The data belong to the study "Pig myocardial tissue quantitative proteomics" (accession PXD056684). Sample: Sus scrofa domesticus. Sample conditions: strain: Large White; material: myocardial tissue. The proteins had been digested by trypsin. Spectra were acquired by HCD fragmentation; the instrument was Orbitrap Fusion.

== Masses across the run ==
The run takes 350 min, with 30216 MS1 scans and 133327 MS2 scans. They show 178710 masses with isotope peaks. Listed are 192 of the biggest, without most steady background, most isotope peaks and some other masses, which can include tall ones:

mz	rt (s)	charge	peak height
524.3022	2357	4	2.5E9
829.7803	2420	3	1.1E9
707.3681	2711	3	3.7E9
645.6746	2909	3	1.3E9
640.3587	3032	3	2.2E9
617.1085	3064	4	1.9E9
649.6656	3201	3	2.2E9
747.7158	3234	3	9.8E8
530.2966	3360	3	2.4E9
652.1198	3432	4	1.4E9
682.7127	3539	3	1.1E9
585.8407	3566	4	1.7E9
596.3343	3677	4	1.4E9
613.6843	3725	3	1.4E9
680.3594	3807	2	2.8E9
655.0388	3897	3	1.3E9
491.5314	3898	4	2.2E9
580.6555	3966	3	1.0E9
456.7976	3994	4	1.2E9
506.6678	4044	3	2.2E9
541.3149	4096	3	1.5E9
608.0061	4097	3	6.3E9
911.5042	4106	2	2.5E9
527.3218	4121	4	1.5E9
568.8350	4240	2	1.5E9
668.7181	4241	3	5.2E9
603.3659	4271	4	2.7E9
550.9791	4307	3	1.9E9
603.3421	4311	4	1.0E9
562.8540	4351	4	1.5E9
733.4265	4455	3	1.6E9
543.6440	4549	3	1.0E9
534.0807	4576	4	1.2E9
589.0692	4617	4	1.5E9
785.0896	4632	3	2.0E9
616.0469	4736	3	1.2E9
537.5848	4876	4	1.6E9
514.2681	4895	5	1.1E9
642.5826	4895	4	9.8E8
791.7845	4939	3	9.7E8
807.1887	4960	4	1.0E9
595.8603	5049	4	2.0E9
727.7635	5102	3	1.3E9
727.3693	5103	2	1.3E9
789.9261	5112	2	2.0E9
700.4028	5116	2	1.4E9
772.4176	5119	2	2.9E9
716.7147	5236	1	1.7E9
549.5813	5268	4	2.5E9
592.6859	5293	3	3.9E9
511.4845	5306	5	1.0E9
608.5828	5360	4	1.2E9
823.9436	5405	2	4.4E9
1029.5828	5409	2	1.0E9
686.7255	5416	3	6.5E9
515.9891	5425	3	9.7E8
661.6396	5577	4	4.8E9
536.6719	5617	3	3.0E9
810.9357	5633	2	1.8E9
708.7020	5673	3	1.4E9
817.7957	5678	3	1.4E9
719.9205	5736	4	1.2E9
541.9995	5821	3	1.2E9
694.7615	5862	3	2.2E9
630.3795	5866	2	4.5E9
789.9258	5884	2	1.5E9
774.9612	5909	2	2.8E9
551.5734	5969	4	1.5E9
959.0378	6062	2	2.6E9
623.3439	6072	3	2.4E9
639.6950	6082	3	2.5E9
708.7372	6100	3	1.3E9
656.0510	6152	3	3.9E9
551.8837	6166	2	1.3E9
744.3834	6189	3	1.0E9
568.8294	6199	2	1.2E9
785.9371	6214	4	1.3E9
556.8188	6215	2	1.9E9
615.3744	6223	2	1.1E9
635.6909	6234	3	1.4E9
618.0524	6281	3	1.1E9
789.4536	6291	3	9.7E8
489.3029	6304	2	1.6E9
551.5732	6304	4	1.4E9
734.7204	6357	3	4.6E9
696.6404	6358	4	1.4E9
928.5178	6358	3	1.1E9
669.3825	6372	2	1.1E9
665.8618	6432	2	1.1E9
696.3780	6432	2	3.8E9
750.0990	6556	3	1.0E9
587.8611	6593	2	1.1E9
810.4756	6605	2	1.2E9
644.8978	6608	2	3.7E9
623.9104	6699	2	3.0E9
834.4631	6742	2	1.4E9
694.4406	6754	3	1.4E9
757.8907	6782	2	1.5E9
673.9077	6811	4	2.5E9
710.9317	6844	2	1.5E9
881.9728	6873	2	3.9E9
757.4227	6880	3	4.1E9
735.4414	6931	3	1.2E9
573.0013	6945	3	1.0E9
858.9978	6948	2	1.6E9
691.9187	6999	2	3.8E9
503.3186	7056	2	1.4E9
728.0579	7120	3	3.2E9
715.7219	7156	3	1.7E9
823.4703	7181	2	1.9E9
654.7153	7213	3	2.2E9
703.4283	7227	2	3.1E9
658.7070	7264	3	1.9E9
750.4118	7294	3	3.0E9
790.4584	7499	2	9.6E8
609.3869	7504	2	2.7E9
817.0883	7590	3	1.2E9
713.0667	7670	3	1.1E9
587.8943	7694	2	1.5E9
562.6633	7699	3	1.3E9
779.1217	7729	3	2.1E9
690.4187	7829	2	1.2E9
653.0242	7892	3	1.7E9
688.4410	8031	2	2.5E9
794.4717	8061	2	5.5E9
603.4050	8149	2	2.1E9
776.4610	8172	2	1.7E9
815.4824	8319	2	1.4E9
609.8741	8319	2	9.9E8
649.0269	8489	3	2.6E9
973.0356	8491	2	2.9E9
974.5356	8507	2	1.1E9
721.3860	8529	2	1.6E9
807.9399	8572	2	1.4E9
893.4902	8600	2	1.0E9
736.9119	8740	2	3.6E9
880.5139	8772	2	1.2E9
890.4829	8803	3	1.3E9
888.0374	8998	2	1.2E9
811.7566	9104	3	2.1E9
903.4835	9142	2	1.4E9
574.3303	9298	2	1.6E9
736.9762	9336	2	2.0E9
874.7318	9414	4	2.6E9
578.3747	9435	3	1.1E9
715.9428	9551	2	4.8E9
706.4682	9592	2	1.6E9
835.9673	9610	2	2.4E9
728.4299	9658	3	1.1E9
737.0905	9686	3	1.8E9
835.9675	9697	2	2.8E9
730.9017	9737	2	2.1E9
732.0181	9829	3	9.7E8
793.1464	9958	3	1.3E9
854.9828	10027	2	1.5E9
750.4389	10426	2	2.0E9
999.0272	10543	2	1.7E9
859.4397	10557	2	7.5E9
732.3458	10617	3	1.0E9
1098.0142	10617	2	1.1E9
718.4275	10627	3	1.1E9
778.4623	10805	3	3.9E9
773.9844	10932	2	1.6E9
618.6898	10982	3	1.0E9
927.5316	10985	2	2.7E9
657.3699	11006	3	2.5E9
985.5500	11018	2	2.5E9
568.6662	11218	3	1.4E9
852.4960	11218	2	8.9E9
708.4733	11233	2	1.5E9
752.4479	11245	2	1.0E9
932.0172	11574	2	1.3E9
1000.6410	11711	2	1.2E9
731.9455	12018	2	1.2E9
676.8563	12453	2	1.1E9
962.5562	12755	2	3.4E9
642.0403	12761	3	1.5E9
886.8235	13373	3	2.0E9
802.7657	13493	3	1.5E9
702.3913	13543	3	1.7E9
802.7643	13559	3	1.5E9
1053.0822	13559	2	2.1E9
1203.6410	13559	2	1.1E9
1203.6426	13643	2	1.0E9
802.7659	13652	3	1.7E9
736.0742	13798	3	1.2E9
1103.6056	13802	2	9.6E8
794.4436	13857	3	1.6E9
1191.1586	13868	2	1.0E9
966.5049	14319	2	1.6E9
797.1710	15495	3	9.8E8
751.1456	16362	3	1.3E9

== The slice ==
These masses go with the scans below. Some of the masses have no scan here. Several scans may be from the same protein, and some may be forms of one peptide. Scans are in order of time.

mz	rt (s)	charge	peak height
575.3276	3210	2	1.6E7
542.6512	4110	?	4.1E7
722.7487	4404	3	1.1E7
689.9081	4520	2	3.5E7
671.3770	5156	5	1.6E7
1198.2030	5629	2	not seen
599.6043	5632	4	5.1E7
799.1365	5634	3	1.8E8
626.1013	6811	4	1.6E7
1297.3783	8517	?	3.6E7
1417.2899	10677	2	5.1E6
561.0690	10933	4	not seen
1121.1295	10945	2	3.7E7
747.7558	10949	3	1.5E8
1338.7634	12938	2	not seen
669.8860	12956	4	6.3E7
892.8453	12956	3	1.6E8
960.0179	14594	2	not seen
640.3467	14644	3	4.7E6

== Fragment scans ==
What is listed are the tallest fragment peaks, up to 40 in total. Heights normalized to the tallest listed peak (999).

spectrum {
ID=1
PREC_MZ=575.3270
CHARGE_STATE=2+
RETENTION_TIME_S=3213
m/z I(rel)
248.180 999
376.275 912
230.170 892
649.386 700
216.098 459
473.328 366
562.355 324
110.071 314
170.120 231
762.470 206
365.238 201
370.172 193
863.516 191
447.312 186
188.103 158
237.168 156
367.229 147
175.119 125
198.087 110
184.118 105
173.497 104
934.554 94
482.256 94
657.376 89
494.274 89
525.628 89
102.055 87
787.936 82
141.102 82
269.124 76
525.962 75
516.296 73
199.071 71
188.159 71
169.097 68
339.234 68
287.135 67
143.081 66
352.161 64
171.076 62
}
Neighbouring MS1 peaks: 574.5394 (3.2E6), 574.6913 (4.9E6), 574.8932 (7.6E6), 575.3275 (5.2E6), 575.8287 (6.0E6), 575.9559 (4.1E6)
Match: NTATISWK(+229.16)
Estimated confidence: near certain, 99%
Annotation: a(2) at 188.103, b(2)-H2O at 198.087, b(2)-NH3 at 199.071, b(2) at 216.098, tag ion at 230.170, b(3)-H2O at 269.124, b(3) at 287.135, b(4)-H2O at 370.172, y(1) at 376.275, y(2) at 562.355, y(3) at 649.386, y(4) at 762.470, y(5) at 863.516, y(6) at 934.554

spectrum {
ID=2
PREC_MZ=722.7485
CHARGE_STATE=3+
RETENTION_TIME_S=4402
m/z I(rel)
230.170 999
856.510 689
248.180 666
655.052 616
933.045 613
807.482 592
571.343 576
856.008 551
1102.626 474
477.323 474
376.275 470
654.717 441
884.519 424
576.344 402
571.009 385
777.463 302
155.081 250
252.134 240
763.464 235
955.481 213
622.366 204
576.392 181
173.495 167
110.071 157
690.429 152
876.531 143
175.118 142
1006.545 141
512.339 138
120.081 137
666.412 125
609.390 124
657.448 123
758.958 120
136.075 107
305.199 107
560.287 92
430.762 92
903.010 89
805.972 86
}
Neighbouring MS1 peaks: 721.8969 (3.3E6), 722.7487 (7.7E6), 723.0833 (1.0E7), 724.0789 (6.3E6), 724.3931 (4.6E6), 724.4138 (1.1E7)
Match: FGPPGPPGK(+229.16)PEVSNVTK(+229.16)
Estimated confidence: near certain, 99%
Annotation: immonium F at 120.081, tag ion at 230.170, int(GPP) at 252.134, y(1) at 376.275, y(2) at 477.323, int(PGK(+229.16)) at 512.339, y(3) at 576.392, int(PPGK(+229.16)) at 609.390, y(14)³⁺ at 622.366, y(15)³⁺ at 654.717, y(15)³⁺ isotope at 655.052, y(4) at 690.429, y(10)²⁺ at 758.958, int(PGPPGK(+229.16)) at 763.464, y(5) at 777.463, y(11)²⁺ at 807.482, y(12)²⁺ at 856.008, y(12)²⁺ isotope at 856.510, y(6) at 876.531, y(13)²⁺ at 884.519, y(14)²⁺ at 933.045, y(8) at 1102.626

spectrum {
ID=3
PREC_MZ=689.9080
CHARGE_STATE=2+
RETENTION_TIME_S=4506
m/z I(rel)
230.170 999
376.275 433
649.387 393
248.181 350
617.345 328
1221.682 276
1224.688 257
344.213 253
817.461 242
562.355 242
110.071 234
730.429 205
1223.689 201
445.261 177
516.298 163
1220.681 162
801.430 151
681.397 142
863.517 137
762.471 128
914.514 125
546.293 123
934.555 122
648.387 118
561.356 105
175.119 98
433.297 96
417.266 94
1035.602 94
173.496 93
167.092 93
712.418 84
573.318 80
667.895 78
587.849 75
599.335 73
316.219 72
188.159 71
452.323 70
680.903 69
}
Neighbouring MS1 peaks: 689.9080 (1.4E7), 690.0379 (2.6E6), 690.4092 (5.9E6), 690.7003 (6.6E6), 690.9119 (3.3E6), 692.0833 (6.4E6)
Relative to scan 1, the neutral mass is about 229.16 Da heavier. Recurring here: scan 1's y(1), y(2), y(3), y(4), y(5) and y(6). Shifted by that mass: scan 1's b(2) to 445.261, b(3) to 516.298.
Match: (+229.16)-NTATISWK(+229.16)
Estimated confidence: near certain, 99%
Annotation: tag ion at 230.170, a(1) at 316.219, b(1) at 344.213, y(1) at 376.275, a(2) at 417.266, b(2) at 445.261, b(3) at 516.298, y(2) at 562.355, b(4)-H2O at 599.335, b(4) at 617.345, y(3) at 649.387, parent-H2O²⁺ at 680.903, parent-NH3²⁺ at 681.397, b(5)-H2O at 712.418, b(5) at 730.429, y(4) at 762.471, b(6) at 817.461, y(5) at 863.517, y(6) at 934.555, y(7) at 1035.602

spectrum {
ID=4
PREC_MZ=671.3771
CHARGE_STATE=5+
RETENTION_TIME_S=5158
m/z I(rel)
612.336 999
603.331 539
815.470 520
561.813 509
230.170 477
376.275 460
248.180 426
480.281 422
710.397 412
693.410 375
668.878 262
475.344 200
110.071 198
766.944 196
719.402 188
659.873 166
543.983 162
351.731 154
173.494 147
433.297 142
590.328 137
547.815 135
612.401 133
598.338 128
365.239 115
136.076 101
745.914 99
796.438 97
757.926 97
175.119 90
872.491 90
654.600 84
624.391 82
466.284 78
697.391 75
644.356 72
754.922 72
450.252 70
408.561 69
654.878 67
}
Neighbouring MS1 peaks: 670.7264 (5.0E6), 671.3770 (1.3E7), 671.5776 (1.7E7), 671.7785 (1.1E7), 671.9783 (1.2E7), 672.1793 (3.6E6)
Match: (+229.16)-K(+229.16)DAGEYTITATNPFGTK(+229.16)EEHVK(+229.16)
Estimated confidence: near certain, 99%
Annotation: immonium H at 110.071, immonium Y at 136.076, tag ion at 230.170, b(2)²⁺ at 351.731, y(1) at 376.275, y(2) at 475.344, b(5)²⁺ at 480.281, y(10)³⁺ at 543.983, b(6)²⁺ at 561.813, b(7)-H2O²⁺ at 603.331, b(7)²⁺ at 612.336, y(3) at 612.401, b(8)-H2O²⁺ at 659.873, b(8)²⁺ at 668.878, y(8)²⁺ at 693.410, b(9)-H2O²⁺ at 710.397, b(9)²⁺ at 719.402, b(10)-H2O²⁺ at 745.914, b(10)²⁺ at 754.922, y(9)²⁺ at 766.944, b(11)-H2O²⁺ at 796.438, y(10)²⁺ at 815.470, y(11)²⁺ at 872.491

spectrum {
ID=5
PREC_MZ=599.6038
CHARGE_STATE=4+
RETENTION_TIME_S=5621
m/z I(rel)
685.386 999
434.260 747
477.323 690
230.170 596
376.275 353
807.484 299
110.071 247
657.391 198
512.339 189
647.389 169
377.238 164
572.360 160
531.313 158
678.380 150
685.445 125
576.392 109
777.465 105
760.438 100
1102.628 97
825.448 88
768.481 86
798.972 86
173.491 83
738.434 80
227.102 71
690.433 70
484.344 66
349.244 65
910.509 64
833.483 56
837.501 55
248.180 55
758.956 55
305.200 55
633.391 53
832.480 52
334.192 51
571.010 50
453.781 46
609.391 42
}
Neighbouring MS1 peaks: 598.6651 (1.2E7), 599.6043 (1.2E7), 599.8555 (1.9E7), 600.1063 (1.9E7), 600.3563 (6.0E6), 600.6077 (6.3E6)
Compared with scan 2, this peptide measures about 229.16 Da heavier. Recurring here: that scan's y(1), y(2), y(3), y(4), y(5), y(8), y(10)²⁺ and y(11)²⁺.
Match: (+229.16)-FGPPGPPGK(+229.16)PEVSNVTK(+229.16)
Estimated confidence: near certain, 99%
Annotation: int(PE) at 227.102, tag ion at 230.170, a(1) at 349.244, y(1) at 376.275, b(1) at 377.238, b(2) at 434.260, y(2) at 477.323, int(PGK(+229.16)) at 512.339, b(3) at 531.313, y(12)³⁺ at 571.010, y(3) at 576.392, int(PPGK(+229.16)) at 609.391, b(9)²⁺ at 647.389, a(5) at 657.391, b(5) at 685.386, y(4) at 690.433, int(PGK(+229.16)PE) at 738.434, y(10)²⁺ at 758.956, b(11)²⁺ at 760.438, y(5) at 777.465, y(11)-NH3²⁺ at 798.972, y(11)²⁺ at 807.484, int(PGK(+229.16)PEV) at 837.501, b(14)²⁺ at 910.509, y(8) at 1102.628
Probable second peptide in the scan: (+229.16)-LTGAIM(+15.99)HFGNMK(+229.16) (3+), giving b(4) at 572.360, y(4) at 678.380, b(5) at 685.445, y(5) at 825.448, b(6) at 832.480

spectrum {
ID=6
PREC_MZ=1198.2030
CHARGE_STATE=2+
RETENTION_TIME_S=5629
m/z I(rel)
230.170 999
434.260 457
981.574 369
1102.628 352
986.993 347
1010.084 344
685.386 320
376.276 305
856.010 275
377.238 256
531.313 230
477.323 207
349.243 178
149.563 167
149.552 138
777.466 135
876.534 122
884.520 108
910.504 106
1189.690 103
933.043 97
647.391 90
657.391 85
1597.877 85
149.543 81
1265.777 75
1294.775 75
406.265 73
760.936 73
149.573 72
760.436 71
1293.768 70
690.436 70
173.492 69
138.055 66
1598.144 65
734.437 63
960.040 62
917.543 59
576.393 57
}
The same neutral mass as scan 5, at another charge and at about the same time. The peaks in common include scan 5's b(11)²⁺, b(14)²⁺, y(1), y(2), y(3), y(4), y(5) and y(8).
Match: (+229.16)-FGPPGPPGK(+229.16)PEVSNVTK(+229.16)
Estimated confidence: near certain, 99%
Annotation: tag ion at 230.170, a(1) at 349.243, y(1) at 376.276, b(1) at 377.238, a(2) at 406.265, b(2) at 434.260, y(2) at 477.323, b(3) at 531.313, y(3) at 576.393, b(9)²⁺ at 647.391, a(5) at 657.391, b(5) at 685.386, y(4) at 690.436, b(11)²⁺ at 760.436, b(11)²⁺ isotope at 760.936, y(5) at 777.466, y(12)²⁺ at 856.010, y(6) at 876.534, y(13)²⁺ at 884.520, b(14)²⁺ at 910.504, y(14)²⁺ at 933.043, b(15)²⁺ at 960.040, y(15)²⁺ at 981.574, y(16)²⁺ at 1010.084, y(8) at 1102.628, parent-NH3²⁺ at 1189.690, a(9) at 1265.777, b(9) at 1293.768, b(9) isotope at 1294.775

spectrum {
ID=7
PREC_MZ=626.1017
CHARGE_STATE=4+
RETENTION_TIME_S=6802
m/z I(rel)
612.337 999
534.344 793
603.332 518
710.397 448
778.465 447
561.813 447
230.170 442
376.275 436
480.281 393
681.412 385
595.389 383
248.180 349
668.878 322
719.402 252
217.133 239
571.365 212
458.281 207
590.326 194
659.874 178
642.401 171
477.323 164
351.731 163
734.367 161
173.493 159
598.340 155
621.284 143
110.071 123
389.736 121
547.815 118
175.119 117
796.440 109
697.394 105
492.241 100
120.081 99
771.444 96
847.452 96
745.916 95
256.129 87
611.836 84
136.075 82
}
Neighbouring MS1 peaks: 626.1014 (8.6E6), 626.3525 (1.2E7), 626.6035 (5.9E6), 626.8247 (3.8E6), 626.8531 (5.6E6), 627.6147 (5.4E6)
Compared with scan 4, the neutral mass is about 851.47 Da lighter. The peaks in common include scan 4's b(2)²⁺, b(5)²⁺, b(6)²⁺, b(7)²⁺, b(8)²⁺, b(9)²⁺ and y(1). Shifted by that mass, divided by the ion's charge: that scan's y(10)²⁺ to 389.736 (y(5)²⁺ here).
Match: (+229.16)-K(+229.16)DAGEYTITATNPFGTK(+229.16)
Estimated confidence: near certain, 99%
Annotation: immonium F at 120.081, immonium Y at 136.075, tag ion at 230.170, b(2)²⁺ at 351.731, y(1) at 376.275, y(5)²⁺ at 389.736, y(2) at 477.323, b(5)²⁺ at 480.281, y(3) at 534.344, b(6)²⁺ at 561.813, b(7)-H2O²⁺ at 603.332, b(7)²⁺ at 612.337, b(8)-H2O²⁺ at 659.874, b(8)²⁺ at 668.878, y(4) at 681.412, b(9)-H2O²⁺ at 710.397, b(9)²⁺ at 719.402, b(10)-H2O²⁺ at 745.916, y(5) at 778.465, b(11)-H2O²⁺ at 796.440

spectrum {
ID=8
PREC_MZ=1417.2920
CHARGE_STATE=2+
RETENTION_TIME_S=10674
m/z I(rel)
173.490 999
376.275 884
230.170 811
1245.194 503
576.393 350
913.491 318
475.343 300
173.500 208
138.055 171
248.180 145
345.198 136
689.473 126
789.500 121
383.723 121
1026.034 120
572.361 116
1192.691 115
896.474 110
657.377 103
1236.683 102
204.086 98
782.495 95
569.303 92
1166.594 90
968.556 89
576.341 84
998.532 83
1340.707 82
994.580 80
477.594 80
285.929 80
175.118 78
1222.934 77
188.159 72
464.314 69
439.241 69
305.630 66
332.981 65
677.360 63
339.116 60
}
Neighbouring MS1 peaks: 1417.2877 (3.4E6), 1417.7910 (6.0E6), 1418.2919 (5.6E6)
Match: (+229.16)-DIRPSDIVQISSTPTSSMLTVK(+229.16)
Estimated confidence: very likely, 90%
Annotation: tag ion at 230.170, b(1) at 345.198, y(1) at 376.275, y(2) at 475.343, y(3) at 576.393, y(4) at 689.473, b(6)-NH3 at 896.474, b(6) at 913.491, y(7) at 994.580, b(17)-H2O²⁺ at 998.532, y(9) at 1192.691, b(9)-NH3 at 1236.683, y(21)²⁺ at 1245.194

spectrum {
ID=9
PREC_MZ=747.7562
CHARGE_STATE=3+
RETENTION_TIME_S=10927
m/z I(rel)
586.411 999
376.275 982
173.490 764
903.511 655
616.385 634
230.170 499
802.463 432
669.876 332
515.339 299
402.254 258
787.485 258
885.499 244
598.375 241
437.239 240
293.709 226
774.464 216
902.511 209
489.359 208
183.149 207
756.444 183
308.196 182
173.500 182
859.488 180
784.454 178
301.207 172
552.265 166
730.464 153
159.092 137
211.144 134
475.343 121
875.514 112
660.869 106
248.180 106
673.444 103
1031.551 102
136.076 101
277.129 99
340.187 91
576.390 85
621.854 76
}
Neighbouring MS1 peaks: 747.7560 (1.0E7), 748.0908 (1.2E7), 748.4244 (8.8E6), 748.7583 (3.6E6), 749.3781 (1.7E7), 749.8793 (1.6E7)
Match: (+229.16)-ATLTWTPPLEDGGSPIK(+229.16)
Estimated confidence: near certain, 99%
Annotation: immonium W at 159.092, int(PL-CO) at 183.149, int(PL) at 211.144, tag ion at 230.170, y(3)²⁺ at 293.709, b(1) at 301.207, int(PPL) at 308.196, int(PLE) at 340.187, y(1) at 376.275, b(2) at 402.254, int(PPLE) at 437.239, y(2) at 489.359, b(3) at 515.339, int(PPLED) at 552.265, y(3) at 586.411, b(4)-H2O at 598.375, b(4) at 616.385, y(11)-H2O²⁺ at 660.869, y(11)²⁺ at 669.876, y(4) at 673.444, y(5) at 730.464, b(5)-H2O at 784.454, y(6) at 787.485, b(5) at 802.463, a(6) at 875.514, b(6)-H2O at 885.499, y(7) at 902.511, b(6) at 903.511, y(8) at 1031.551

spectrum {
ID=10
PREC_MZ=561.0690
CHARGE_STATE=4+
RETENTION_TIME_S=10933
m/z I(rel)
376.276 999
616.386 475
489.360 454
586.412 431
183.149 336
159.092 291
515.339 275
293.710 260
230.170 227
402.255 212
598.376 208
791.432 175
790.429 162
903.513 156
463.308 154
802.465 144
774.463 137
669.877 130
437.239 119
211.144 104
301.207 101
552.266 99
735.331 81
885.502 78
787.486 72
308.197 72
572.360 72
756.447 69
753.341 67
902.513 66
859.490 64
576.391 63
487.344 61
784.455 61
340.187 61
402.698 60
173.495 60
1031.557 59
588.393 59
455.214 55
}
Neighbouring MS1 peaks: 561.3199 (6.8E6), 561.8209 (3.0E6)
The same neutral mass as scan 9, in a different charge state and at about the same time. Shared peaks include that scan's y(1), y(2), y(3), y(3)²⁺, y(6), y(7), y(8) and y(11)²⁺.
Match: (+229.16)-ATLTWTPPLEDGGSPIK(+229.16)
Estimated confidence: near certain, 99%
Annotation: immonium W at 159.092, int(PL-CO) at 183.149, int(PL) at 211.144, tag ion at 230.170, y(3)²⁺ at 293.710, b(1) at 301.207, int(PPL) at 308.197, int(PLE) at 340.187, y(1) at 376.276, b(2) at 402.255, int(PPLE) at 437.239, int(PLED) at 455.214, a(3) at 487.344, y(2) at 489.360, b(3) at 515.339, int(PPLED) at 552.266, y(3) at 586.412, a(4) at 588.393, b(4)-H2O at 598.376, b(4) at 616.386, y(11)²⁺ at 669.877, b(5)-H2O at 784.455, y(6) at 787.486, b(5) at 802.465, b(6)-H2O at 885.502, y(7) at 902.513, b(6) at 903.513, y(8) at 1031.557

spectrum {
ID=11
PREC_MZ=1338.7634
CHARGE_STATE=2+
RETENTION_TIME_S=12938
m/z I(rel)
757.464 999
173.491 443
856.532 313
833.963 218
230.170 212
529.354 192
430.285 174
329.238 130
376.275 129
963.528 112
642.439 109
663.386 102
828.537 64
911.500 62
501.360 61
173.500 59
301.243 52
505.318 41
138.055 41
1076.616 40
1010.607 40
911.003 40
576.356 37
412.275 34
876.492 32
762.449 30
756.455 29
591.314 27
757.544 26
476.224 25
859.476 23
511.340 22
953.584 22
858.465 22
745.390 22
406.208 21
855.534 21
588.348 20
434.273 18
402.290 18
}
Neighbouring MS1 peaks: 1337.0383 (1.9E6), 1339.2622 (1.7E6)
Match: (+229.16)-VTVLDVPGPPGPIEISNVSAEK(+229.16)
Estimated confidence: near certain, 99%
Annotation: tag ion at 230.170, a(1) at 301.243, b(1) at 329.238, y(1) at 376.275, a(2) at 402.290, int(PGPPG) at 406.208, b(2)-H2O at 412.275, b(2) at 430.285, a(3) at 501.360, y(2) at 505.318, b(3)-H2O at 511.340, b(3) at 529.354, y(3) at 576.356, int(PPGPIE) at 591.314, b(4) at 642.439, y(4) at 663.386, b(5) at 757.464, y(5) at 762.449, a(6) at 828.537, y(14)²⁺ at 833.963, b(6) at 856.532, y(6)-NH3 at 859.476, y(6) at 876.492, y(16)²⁺ at 911.003, y(16)²⁺ isotope at 911.500, b(7) at 953.584, y(7) at 963.528, b(8) at 1010.607, y(8) at 1076.616

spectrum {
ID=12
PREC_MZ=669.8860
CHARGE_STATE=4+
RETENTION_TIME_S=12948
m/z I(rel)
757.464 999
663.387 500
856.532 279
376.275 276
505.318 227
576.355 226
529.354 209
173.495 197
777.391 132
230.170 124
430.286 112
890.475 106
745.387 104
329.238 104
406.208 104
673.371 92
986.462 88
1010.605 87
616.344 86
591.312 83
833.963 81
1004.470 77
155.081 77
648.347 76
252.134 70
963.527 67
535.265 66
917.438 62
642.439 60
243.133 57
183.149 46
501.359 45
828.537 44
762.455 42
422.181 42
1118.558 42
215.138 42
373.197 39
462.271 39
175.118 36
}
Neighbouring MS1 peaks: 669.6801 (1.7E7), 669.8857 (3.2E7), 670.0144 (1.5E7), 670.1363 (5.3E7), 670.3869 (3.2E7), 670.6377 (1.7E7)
The same neutral mass as scan 11, at another charge and at about the same time. Recurring here: scan 11's b(8), y(1), y(2), y(3), y(4), y(5), y(7) and y(14)²⁺.
Match: (+229.16)-VTVLDVPGPPGPIEISNVSAEK(+229.16)
Estimated confidence: near certain, 99%
Annotation: int(PG) at 155.081, int(IE-CO) at 215.138, tag ion at 230.170, int(IE) at 243.133, int(PGP) at 252.134, b(1) at 329.238, y(1) at 376.275, int(PGPPG) at 406.208, b(2) at 430.286, int(PPGPI) at 462.271, a(3) at 501.359, y(2) at 505.318, b(3) at 529.354, y(3) at 576.355, int(PPGPIE) at 591.312, b(4) at 642.439, y(4) at 663.387, b(5) at 757.464, y(5) at 762.455, a(6) at 828.537, y(14)²⁺ at 833.963, b(6) at 856.532, y(7) at 963.527, b(8) at 1010.605
Probable second peptide in the scan: (+229.16)-GLGTDEDSLIEIIC(+57.02)SR (3+), giving y(1) at 175.118, y(3) at 422.181, y(4) at 535.265, y(5) at 648.347, b(5) at 673.371, y(6) at 777.391, y(7) at 890.475, b(7) at 917.438, b(8) at 1004.470

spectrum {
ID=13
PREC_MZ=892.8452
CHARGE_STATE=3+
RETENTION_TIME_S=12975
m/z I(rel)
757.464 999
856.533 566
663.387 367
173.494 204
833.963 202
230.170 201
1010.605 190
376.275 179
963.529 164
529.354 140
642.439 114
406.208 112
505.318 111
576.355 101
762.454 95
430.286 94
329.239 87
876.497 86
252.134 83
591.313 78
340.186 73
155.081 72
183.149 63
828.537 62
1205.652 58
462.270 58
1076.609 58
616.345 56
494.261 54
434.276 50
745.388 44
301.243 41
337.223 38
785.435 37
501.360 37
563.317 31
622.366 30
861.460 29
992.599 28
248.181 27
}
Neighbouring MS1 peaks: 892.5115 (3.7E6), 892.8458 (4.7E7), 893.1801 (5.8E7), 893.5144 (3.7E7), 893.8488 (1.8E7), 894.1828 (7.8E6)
Same neutral mass as scan 12, in a different charge state and at about the same time. The peaks in common include scan 12's b(8), y(1), y(2), y(3), y(4), y(5), y(7) and y(14)²⁺.
Match: (+229.16)-VTVLDVPGPPGPIEISNVSAEK(+229.16)
Estimated confidence: near certain, 99%
Annotation: int(PG) at 155.081, tag ion at 230.170, int(PGP) at 252.134, a(1) at 301.243, b(1) at 329.239, int(PIE) at 340.186, y(1) at 376.275, int(PGPPG) at 406.208, b(2) at 430.286, int(PPGPI) at 462.270, int(PGPIE) at 494.261, a(3) at 501.360, y(2) at 505.318, b(3) at 529.354, y(3) at 576.355, int(PPGPIE) at 591.313, b(4) at 642.439, y(4) at 663.387, b(5) at 757.464, y(5) at 762.454, y(13)²⁺ at 785.435, a(6) at 828.537, y(14)²⁺ at 833.963, b(6) at 856.533, y(6) at 876.497, y(7) at 963.529, b(8)-H2O at 992.599, b(8) at 1010.605, y(8) at 1076.609, y(9) at 1205.652

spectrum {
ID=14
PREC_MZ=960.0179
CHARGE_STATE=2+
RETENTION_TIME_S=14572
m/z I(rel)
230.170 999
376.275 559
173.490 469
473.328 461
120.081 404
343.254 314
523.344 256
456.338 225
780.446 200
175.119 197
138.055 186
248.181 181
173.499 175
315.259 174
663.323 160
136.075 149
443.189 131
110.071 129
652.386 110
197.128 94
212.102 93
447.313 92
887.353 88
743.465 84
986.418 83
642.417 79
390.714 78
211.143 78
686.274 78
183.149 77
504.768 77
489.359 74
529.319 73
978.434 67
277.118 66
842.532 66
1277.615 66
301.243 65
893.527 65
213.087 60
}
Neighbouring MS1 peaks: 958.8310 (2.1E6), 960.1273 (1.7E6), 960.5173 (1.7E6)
Match: (+229.16)-LLWTVVAEDIQSC(+57.02)R
Estimated confidence: near certain, 99%
Annotation: y(1) at 175.119, tag ion at 230.170, a(1) at 315.259, b(1) at 343.254, b(2) at 456.338, b(3) at 642.417, y(5) at 663.323, b(4) at 743.465, b(5) at 842.532, y(8) at 978.434, y(11) at 1277.615

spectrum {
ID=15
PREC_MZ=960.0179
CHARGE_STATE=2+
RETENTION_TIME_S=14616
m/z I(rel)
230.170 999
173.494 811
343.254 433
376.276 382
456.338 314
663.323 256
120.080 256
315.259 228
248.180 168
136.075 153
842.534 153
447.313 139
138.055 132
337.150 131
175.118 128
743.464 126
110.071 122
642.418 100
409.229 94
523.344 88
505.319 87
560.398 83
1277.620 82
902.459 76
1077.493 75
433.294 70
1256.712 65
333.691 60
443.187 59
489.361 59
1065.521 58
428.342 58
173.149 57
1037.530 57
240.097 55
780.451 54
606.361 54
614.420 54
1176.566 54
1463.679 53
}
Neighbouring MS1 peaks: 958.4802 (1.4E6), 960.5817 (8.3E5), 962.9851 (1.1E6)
Same precursor as scan 14. Recurring here: that scan's b(1), b(2), b(3), b(4), b(5), y(1), y(5) and y(11).
Match: (+229.16)-LLWTVVAEDIQSC(+57.02)R
Estimated confidence: near certain, 99%
Annotation: y(1) at 175.118, tag ion at 230.170, a(1) at 315.259, b(1) at 343.254, a(2) at 428.342, b(2) at 456.338, a(3) at 614.420, b(3) at 642.418, y(5) at 663.323, b(4) at 743.464, b(5) at 842.534, y(9) at 1077.493, y(10) at 1176.566, b(9) at 1256.712, y(11) at 1277.620, y(12) at 1463.679

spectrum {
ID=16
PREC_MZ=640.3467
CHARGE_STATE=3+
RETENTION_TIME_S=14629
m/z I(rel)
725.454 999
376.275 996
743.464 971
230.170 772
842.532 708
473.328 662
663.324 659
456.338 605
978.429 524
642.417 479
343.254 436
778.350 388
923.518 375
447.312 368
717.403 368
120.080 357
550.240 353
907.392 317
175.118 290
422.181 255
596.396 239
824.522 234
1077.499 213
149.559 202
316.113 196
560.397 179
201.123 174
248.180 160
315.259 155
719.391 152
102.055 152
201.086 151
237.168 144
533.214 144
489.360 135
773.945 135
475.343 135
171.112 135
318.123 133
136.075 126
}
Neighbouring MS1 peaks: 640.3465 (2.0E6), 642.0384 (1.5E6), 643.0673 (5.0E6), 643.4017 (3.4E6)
Same neutral mass as scan 14, at another charge. Shared peaks include scan 14's b(1), b(2), b(3), b(4), b(5), y(1), y(5) and y(8).
Match: (+229.16)-LLWTVVAEDIQSC(+57.02)R
Estimated confidence: near certain, 99%
Annotation: immonium E at 102.055, int(VA) at 171.112, y(1) at 175.118, int(AE) at 201.086, int(TV) at 201.123, tag ion at 230.170, a(1) at 315.259, int(AED) at 316.113, y(2)-NH3 at 318.123, b(1) at 343.254, y(3) at 422.181, b(2) at 456.338, y(4)-NH3 at 533.214, y(4) at 550.240, b(3) at 642.417, y(5) at 663.324, b(4)-H2O at 725.454, b(4) at 743.464, y(6) at 778.350, b(5)-H2O at 824.522, b(5) at 842.532, y(7) at 907.392, y(8) at 978.429, y(9) at 1077.499

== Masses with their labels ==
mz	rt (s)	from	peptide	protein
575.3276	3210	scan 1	NTATISWK(+229.16)	Titin (A0A8D1CN76)
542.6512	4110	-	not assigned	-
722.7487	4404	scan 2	FGPPGPPGK(+229.16)PEVSNVTK(+229.16)	Titin (A0A8D1CN76)
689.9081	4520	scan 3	(+229.16)-NTATISWK(+229.16)	Titin (A0A8D1CN76)
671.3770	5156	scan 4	(+229.16)-K(+229.16)DAGEYTITATNPFGTK(+229.16)EEHVK(+229.16)	Titin (A0A8D1CN76)
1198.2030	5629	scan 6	(+229.16)-FGPPGPPGK(+229.16)PEVSNVTK(+229.16)	Titin (A0A8D1CN76)
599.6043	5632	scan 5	(+229.16)-FGPPGPPGK(+229.16)PEVSNVTK(+229.16)	Titin (A0A8D1CN76)
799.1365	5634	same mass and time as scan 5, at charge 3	(+229.16)-FGPPGPPGK(+229.16)PEVSNVTK(+229.16)	Titin (A0A8D1CN76)
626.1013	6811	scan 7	(+229.16)-K(+229.16)DAGEYTITATNPFGTK(+229.16)	Titin (A0A8D1CN76)
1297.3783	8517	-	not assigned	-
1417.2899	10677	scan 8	(+229.16)-DIRPSDIVQISSTPTSSMLTVK(+229.16)	Titin (A0A8D1CN76)
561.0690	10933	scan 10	(+229.16)-ATLTWTPPLEDGGSPIK(+229.16)	Titin (A0A8D1CN76)
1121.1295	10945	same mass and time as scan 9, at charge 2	(+229.16)-ATLTWTPPLEDGGSPIK(+229.16)	Titin (A0A8D1CN76)
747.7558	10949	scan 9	(+229.16)-ATLTWTPPLEDGGSPIK(+229.16)	Titin (A0A8D1CN76)
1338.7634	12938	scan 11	(+229.16)-VTVLDVPGPPGPIEISNVSAEK(+229.16)	Titin (A0A8D1CN76)
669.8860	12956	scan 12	(+229.16)-VTVLDVPGPPGPIEISNVSAEK(+229.16)	Titin (A0A8D1CN76)
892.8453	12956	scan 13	(+229.16)-VTVLDVPGPPGPIEISNVSAEK(+229.16)	Titin (A0A8D1CN76)
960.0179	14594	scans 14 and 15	(+229.16)-LLWTVVAEDIQSC(+57.02)R	Titin (A0A8D1CN76)
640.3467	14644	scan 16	(+229.16)-LLWTVVAEDIQSC(+57.02)R	Titin (A0A8D1CN76)

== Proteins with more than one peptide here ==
- Scans 1, 2, 3, 4, 5, 6, 7, 8, 9, 10, 11, 12, 13, 14, 15 and 16: 8 peptides of Titin (A0A8D1CN76). These scans cover residues 14016-14037, 14042-14102, 14114-14127 and 14166-14190 of its 27023 residues.